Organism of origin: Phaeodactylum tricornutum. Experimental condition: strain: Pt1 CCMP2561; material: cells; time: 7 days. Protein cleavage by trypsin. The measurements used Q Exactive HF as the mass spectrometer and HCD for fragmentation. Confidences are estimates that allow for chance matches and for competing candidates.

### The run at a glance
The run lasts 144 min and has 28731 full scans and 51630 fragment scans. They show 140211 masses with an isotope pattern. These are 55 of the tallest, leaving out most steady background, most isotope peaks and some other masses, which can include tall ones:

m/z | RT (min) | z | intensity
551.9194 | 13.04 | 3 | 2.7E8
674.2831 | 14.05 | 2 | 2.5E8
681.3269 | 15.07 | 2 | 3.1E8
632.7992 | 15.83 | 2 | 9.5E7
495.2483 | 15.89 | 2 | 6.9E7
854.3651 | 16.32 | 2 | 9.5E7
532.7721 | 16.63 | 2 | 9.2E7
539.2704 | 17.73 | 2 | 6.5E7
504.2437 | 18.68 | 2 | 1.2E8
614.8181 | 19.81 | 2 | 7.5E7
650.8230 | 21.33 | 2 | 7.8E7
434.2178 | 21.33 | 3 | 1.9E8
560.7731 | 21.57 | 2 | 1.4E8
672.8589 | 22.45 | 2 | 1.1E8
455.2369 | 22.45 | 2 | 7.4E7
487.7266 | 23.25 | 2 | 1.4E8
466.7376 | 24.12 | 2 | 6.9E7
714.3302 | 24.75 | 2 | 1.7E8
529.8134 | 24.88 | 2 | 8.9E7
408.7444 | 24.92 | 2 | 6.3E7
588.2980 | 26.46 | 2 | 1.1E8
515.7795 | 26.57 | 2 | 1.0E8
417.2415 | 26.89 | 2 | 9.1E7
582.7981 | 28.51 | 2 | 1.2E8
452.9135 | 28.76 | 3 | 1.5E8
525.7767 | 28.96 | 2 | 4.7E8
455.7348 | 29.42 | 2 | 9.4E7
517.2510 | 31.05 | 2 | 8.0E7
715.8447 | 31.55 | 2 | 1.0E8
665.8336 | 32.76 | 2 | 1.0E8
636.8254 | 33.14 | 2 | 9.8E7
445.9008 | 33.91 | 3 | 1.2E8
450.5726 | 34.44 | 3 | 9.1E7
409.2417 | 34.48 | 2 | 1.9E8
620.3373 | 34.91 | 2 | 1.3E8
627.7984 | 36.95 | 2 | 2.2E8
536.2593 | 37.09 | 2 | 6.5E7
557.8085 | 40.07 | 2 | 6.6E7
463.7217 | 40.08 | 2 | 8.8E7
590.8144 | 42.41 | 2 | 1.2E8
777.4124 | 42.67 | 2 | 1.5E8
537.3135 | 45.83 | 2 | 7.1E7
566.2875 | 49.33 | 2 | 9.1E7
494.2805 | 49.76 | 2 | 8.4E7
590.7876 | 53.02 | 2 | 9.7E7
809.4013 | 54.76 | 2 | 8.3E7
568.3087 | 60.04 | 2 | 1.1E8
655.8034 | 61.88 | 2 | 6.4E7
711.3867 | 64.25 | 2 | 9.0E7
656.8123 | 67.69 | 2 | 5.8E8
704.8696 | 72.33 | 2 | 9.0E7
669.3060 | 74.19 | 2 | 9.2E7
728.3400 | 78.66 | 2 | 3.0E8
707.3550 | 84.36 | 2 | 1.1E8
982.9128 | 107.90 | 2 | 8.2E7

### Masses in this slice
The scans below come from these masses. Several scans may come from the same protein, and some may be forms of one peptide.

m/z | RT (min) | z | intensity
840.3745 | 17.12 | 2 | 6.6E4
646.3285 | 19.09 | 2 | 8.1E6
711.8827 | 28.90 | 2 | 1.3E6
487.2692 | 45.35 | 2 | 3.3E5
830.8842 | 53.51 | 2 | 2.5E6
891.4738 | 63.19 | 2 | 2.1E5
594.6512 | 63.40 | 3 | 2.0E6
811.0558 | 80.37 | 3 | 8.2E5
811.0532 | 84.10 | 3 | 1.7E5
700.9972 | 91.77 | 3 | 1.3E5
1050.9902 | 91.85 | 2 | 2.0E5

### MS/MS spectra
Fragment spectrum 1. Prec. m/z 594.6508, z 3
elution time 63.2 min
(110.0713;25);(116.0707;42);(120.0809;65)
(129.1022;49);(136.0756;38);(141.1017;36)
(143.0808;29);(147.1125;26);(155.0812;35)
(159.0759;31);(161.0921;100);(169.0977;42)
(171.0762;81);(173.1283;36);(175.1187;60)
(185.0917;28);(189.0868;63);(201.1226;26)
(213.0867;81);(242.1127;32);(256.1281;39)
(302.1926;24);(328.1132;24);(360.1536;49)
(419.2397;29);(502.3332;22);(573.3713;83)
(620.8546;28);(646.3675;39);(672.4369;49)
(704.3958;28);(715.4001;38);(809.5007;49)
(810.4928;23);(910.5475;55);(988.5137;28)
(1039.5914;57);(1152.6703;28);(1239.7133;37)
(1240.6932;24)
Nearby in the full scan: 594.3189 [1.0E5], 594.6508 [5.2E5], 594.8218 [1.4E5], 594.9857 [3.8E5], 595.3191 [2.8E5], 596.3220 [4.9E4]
Fragment annotation: {"175.1187": "y1", "502.3332": "y4", "573.3713": "y5", "672.4369": "y6", "809.5007": "y7", "910.5475": "y8", "1039.5914": "y9", "1152.6703": "y10", "1239.7133": "y11", "704.3958": "y13²⁺", "189.0868": "b2", "171.0762": "b2-H2O", "242.1127": "b3-H2O", "161.0921": "a2", "141.1017": "int. PA-CO", "159.0759": "int. SA", "169.0977": "int. PA", "173.1283": "int. SL-CO", "185.0917": "int. DP-CO", "201.1226": "int. SL", "213.0867": "int. DP", "256.1281": "int. PAS", "110.0713": "Imm-H"}
Hits:
1) TSADPASLETHVALLTR	0.99
From: Plastid lipid-associated protein/fibrillin conserved domain-containing protein (PTTT1_LOCUS33885, A0A8J9X5W4)

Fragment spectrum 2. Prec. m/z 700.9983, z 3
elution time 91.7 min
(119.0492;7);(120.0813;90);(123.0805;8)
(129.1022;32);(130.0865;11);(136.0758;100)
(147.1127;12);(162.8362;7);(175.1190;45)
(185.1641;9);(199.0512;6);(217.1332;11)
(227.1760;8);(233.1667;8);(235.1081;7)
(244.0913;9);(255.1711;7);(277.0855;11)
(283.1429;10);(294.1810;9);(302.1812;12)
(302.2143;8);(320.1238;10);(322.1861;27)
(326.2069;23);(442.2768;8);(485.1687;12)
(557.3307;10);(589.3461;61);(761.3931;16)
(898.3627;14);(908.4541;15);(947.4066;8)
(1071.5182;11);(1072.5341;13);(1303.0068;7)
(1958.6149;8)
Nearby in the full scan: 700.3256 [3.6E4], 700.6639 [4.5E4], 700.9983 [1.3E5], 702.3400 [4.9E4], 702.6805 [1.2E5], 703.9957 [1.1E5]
Fragment annotation: {"175.1190": "y1", "442.2768": "y4", "589.3461": "y5", "761.3931": "y7", "908.4541": "y8", "1071.5182": "y9", "485.1687": "b4-H2O", "898.3627": "b8-H2O", "244.0913": "int. EN", "277.0855": "int. M(+15.99)E", "320.1238": "int. FGD", "120.0813": "Imm-F", "136.0758": "Imm-Y"}
Hits:
1) EPM(+15.99)EIENGIYFGDFPAVR selected as M+1	0.90
From: Plastid lipid-associated protein/fibrillin conserved domain-containing protein (PTTT1_LOCUS33885, A0A8J9X5W4)

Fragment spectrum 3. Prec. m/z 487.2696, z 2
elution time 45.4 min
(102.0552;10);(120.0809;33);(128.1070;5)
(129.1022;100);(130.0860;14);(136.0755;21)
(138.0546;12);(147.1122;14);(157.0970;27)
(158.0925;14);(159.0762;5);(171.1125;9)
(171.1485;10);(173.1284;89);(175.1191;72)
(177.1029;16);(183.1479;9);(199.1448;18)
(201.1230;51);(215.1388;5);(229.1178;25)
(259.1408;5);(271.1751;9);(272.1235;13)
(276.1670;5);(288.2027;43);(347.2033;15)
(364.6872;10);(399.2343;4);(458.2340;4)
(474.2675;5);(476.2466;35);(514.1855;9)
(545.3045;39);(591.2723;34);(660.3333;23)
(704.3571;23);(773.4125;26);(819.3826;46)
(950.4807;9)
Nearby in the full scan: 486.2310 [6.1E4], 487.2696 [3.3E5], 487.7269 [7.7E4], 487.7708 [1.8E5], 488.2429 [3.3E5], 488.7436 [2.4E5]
Fragment annotation: {"175.1191": "y1", "288.2027": "y2", "474.2675": "y4", "545.3045": "y5", "660.3333": "y6", "773.4125": "y7", "201.1230": "b2", "158.0925": "y1-NH3", "271.1751": "y2-NH3", "399.2343": "y3-H2O", "173.1284": "a2", "229.1178": "int. LD", "102.0552": "Imm-E"}
Hits:
1) SLLDAGEIR	0.99
From: Secreted protein (PHATRDRAFT_34157, B7FUW4)

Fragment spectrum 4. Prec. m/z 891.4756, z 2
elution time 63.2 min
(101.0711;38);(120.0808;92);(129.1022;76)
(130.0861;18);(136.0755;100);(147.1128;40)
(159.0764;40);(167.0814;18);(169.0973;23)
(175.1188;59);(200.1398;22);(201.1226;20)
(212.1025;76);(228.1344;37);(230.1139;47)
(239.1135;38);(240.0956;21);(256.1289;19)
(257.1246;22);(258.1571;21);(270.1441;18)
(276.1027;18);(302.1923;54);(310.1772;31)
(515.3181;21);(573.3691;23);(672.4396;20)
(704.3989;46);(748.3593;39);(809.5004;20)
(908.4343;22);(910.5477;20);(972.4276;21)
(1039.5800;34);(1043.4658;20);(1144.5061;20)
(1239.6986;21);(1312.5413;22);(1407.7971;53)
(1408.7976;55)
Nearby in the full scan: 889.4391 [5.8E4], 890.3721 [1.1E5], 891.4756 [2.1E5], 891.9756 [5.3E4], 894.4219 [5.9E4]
The same neutral mass as scan 1, at another charge and at about the same time. The peaks in common include that scan's y1, y5, y6, y7, y8, y9, y11 and y13²⁺.
Fragment annotation: {"175.1188": "y1", "573.3691": "y5", "672.4396": "y6", "809.5004": "y7", "910.5477": "y8", "1039.5800": "y9", "1239.6986": "y11", "1407.7971": "y13", "704.3989": "y13²⁺", "258.1571": "y2-H2O", "256.1289": "int. PAS", "1408.7976": "y13 isotope"}
Hits:
1) TSADPASLETHVALLTR	0.99
From: Plastid lipid-associated protein/fibrillin conserved domain-containing protein (PTTT1_LOCUS33885, A0A8J9X5W4)

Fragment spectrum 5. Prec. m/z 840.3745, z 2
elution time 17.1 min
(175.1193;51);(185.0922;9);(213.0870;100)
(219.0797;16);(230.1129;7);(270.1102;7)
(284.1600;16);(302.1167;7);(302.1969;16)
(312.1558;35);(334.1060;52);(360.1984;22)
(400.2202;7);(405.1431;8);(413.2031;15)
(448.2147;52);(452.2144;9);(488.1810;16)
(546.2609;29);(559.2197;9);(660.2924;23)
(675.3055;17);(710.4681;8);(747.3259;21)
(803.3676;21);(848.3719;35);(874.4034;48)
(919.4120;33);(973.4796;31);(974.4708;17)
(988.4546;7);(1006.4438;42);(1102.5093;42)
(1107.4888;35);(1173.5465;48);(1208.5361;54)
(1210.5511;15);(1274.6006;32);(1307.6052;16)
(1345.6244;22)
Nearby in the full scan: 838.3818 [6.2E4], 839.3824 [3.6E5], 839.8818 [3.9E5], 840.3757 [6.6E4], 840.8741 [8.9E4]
Fragment annotation: {"175.1193": "y1", "360.1984": "y3", "546.2609": "y5", "675.3055": "y6", "803.3676": "y7", "874.4034": "y8", "973.4796": "y9", "1102.5093": "y10", "1173.5465": "y11", "1274.6006": "y12", "1345.6244": "y13", "334.1060": "b3", "405.1431": "b4", "270.1102": "b3-CH4SO", "488.1810": "b5-H2O", "559.2197": "b6-H2O", "219.0797": "int. AM(+15.99)"}
Hits:
1) DAM(+15.99)ATAEVAQEGEANR selected as M+1	0.99
From: Secreted protein (PHATRDRAFT_34157, B7FUW4)

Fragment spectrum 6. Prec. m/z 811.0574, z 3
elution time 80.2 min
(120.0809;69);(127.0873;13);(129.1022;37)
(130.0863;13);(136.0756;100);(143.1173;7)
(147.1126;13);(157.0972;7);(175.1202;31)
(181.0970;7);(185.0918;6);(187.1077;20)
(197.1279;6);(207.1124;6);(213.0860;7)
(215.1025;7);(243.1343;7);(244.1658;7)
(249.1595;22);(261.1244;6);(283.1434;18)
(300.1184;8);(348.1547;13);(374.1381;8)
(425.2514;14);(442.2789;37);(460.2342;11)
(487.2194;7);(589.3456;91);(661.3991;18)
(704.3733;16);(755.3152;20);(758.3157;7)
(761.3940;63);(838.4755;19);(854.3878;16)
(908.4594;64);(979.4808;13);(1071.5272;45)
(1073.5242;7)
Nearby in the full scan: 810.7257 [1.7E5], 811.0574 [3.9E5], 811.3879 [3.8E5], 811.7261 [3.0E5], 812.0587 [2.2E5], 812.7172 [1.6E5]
Fragment annotation: {"175.1202": "y1", "442.2789": "y4", "589.3456": "y5", "704.3733": "y6", "761.3940": "y7", "908.4594": "y8", "1071.5272": "y9", "460.2342": "b4", "425.2514": "y4-NH3", "185.0918": "b2-H2O", "157.0972": "b3-H2O²⁺", "243.1343": "int. EI", "374.1381": "int. EPM(+15.99)", "487.2194": "int. PM(+15.99)EI", "120.0809": "Imm-F", "136.0756": "Imm-Y"}
Hits:
1) TTKEPM(+15.99)EIEN(+0.98)GIYFGDFPAVR	0.65
2) TTKEPM(+15.99)EIENGIYFGDFPAVR selected as M+1	0.25
A deamidated peptide is hard to tell from a heavier isotope of the unmodified one.
From: Plastid lipid-associated protein/fibrillin conserved domain-containing protein (PTTT1_LOCUS33885, A0A8J9X5W4)

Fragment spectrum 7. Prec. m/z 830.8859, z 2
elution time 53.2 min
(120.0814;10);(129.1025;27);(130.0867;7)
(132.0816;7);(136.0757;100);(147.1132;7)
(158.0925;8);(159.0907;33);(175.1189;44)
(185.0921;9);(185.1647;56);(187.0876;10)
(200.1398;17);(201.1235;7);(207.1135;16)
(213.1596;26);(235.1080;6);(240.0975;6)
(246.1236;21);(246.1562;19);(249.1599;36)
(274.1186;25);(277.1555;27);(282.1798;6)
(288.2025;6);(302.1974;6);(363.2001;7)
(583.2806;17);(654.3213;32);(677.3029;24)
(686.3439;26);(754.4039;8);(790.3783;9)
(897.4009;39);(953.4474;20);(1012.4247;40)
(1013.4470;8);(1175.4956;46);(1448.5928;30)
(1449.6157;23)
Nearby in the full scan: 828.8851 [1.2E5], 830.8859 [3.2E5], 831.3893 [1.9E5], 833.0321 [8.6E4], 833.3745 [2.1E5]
Fragment annotation: {"175.1189": "y1", "363.2001": "y3", "583.2806": "y5", "654.3213": "y6", "897.4009": "y8", "1012.4247": "y9", "1175.4956": "y10", "1448.5928": "y12", "213.1596": "b2", "158.0925": "y1-NH3", "282.1798": "b3-H2O", "185.1647": "a2", "246.1236": "int. SW-CO", "274.1186": "int. SW", "136.0757": "Imm-Y", "159.0907": "Imm-W"}
Hits:
1) LVSWYDNEAGYSTR	0.99
From: a variant or close relative of Triosephosphate isomerase/glyceraldehyde-3-phosphate dehydrogenase (TPI-GapC3, Q9LE93)

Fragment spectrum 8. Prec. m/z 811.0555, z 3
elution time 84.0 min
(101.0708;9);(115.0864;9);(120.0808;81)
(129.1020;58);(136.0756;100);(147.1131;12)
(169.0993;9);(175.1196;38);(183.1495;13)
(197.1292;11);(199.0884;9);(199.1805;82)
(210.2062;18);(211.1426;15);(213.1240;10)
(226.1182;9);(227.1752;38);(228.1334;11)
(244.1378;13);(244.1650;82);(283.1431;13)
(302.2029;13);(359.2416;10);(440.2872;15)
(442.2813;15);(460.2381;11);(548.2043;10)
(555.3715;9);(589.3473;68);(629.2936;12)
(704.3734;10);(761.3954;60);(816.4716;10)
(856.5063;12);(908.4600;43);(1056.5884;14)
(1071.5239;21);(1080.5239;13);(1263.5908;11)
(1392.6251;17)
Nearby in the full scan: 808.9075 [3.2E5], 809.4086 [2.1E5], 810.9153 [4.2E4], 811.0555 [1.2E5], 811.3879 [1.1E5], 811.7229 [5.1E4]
Fragment annotation: {"175.1196": "y1", "442.2813": "y4", "589.3473": "y5", "704.3734": "y6", "761.3954": "y7", "908.4600": "y8", "1071.5239": "y9", "460.2381": "b4", "169.0993": "int. PA", "120.0808": "Imm-F", "136.0756": "Imm-Y"}
Hits:
1) TTKEPM(+15.99)EIEN(+0.98)GIYFGDFPAVR	0.85
2) something unlisted	0.15
From: Plastid lipid-associated protein/fibrillin conserved domain-containing protein (PTTT1_LOCUS33885, A0A8J9X5W4)

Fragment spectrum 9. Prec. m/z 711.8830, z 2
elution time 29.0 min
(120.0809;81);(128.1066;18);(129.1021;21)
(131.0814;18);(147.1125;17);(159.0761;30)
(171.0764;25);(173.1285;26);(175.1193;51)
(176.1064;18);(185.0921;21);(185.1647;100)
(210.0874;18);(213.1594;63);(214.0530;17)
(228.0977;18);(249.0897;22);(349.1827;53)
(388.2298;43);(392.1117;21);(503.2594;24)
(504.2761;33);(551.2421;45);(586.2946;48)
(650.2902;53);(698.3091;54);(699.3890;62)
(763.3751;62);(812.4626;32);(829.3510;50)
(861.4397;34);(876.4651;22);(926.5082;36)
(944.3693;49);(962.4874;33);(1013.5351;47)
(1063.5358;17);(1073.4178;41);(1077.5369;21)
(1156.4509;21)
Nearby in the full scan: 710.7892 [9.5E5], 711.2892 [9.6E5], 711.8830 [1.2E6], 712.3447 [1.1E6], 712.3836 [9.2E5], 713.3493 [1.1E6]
Fragment annotation: {"147.1125": "y1", "504.2761": "y4", "861.4397": "y8", "962.4874": "y9", "1063.5358": "y10", "213.1594": "b2", "129.1021": "y1-H2O", "185.1647": "a2", "120.0809": "Imm-F"}
Hits:
1) LVFTTGTAQTQQK	0.99
From: Plastid lipid-associated protein/fibrillin conserved domain-containing protein (PTTT1_LOCUS33885, A0A8J9X5W4)
Likely also present: VTM(+15.99)EDMFSDSSR, charge 2, m/z 710.79; its peaks: y1 175.1193, y3 349.1827, y5 551.2421, y6 698.3091, y7 829.3510, y8 944.3693, y9 1073.4178

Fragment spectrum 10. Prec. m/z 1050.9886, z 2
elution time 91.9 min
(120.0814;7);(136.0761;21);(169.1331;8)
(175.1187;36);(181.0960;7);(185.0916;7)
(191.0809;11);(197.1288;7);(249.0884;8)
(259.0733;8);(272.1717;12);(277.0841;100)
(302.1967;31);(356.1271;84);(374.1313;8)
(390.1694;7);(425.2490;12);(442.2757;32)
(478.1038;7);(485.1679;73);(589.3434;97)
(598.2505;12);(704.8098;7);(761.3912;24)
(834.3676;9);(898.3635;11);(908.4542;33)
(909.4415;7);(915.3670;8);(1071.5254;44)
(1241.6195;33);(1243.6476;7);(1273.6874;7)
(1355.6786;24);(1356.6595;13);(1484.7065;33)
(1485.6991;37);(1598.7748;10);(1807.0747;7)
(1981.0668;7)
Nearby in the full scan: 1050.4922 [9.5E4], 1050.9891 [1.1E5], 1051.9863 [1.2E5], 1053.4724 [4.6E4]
Relative to scan 8, this peptide measures about 330.18 Da lighter. Recurring here: that scan's y1, y4, y5, y7, y8 and y9.
Fragment annotation: {"175.1187": "y1", "442.2757": "y4", "589.3434": "y5", "761.3912": "y7", "908.4542": "y8", "1071.5254": "y9", "1241.6195": "y11", "1356.6595": "y12", "1485.6991": "y13", "1598.7748": "y14", "374.1313": "b3", "425.2490": "y4-NH3", "356.1271": "b3-H2O", "485.1679": "b4-H2O", "598.2505": "b5-H2O", "249.0884": "int. M(+15.99)E-CO", "259.0733": "int. M(+15.99)E-H2O", "277.0841": "int. M(+15.99)E", "390.1694": "int. M(+15.99)EI", "120.0814": "Imm-F", "136.0761": "Imm-Y"}
Hits:
1) EPM(+15.99)EIEN(+0.98)GIYFGDFPAVR	0.70
2) EPM(+15.99)EIENGIYFGDFPAVR selected as M+1	0.20
A deamidated peptide is hard to tell from a heavier isotope of the unmodified one.
From: Plastid lipid-associated protein/fibrillin conserved domain-containing protein (PTTT1_LOCUS33885, A0A8J9X5W4)

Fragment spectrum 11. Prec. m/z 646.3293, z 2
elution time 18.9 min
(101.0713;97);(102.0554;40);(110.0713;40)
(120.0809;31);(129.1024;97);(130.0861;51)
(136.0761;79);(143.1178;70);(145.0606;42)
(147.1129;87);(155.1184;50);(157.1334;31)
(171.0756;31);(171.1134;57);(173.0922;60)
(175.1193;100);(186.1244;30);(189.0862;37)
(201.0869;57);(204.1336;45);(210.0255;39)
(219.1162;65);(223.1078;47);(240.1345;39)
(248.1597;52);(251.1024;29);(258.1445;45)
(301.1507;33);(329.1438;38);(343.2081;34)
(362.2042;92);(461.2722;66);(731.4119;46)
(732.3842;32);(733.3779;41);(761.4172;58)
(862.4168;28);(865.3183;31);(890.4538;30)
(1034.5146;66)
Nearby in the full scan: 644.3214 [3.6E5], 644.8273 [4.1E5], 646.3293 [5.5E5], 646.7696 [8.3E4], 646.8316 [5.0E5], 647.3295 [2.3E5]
Fragment annotation: {"147.1129": "y1", "248.1597": "y2", "362.2042": "y3", "461.2722": "y4", "761.4172": "y7", "890.4538": "y8", "1034.5146": "y10", "145.0606": "b2", "258.1445": "b3", "129.1024": "y1-H2O", "130.0861": "y1-NH3", "240.1345": "b3-H2O", "301.1507": "int. SNV", "102.0554": "Imm-E"}
Hits:
1) SGLGSESNVVNTK	0.99
From: Plastid lipid-associated protein/fibrillin conserved domain-containing protein (PTTT1_LOCUS33885, A0A8J9X5W4)

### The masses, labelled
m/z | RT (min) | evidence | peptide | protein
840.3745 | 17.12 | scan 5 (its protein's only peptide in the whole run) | DAM(+15.99)ATAEVAQEGEANR selected as M+1 | Secreted protein (B7FUW4) (rests on one peptide)
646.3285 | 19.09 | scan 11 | SGLGSESNVVNTK | Plastid lipid-associated protein/fibrillin conserved domain-containing protein (A0A8J9X5W4)
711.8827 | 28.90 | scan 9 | LVFTTGTAQTQQK | Plastid lipid-associated protein/fibrillin conserved domain-containing protein (A0A8J9X5W4)
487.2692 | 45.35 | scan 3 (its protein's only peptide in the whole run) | SLLDAGEIR | Secreted protein (B7FUW4) (rests on one peptide)
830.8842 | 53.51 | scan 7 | LVSWYDNEAGYSTR | a variant or close relative of TPI-GapC3
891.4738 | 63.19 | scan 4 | TSADPASLETHVALLTR | Plastid lipid-associated protein/fibrillin conserved domain-containing protein (A0A8J9X5W4)
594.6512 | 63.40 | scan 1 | TSADPASLETHVALLTR | Plastid lipid-associated protein/fibrillin conserved domain-containing protein (A0A8J9X5W4)
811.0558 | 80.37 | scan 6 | TTKEPM(+15.99)EIEN(+0.98)GIYFGDFPAVR (uncertain) | Plastid lipid-associated protein/fibrillin conserved domain-containing protein (A0A8J9X5W4)
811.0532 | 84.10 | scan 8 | TTKEPM(+15.99)EIEN(+0.98)GIYFGDFPAVR | Plastid lipid-associated protein/fibrillin conserved domain-containing protein (A0A8J9X5W4)
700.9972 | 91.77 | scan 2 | EPM(+15.99)EIENGIYFGDFPAVR selected as M+1 | Plastid lipid-associated protein/fibrillin conserved domain-containing protein (A0A8J9X5W4)
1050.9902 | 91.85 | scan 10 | EPM(+15.99)EIEN(+0.98)GIYFGDFPAVR (uncertain) | Plastid lipid-associated protein/fibrillin conserved domain-containing protein (A0A8J9X5W4)

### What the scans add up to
- Scans 1, 2, 4, 6, 8, 9, 10 and 11: 5 peptides of Plastid lipid-associated protein/fibrillin conserved domain-containing protein (PTTT1_LOCUS33885, A0A8J9X5W4). These scans cover residues 47-63, 111-123, 140-160 and 203-215 of its 253 residues.
- Scans 3 and 5: 2 peptides of Secreted protein (PHATRDRAFT_34157, B7FUW4). These scans cover residues 155-163 and 192-207 of its 362 residues.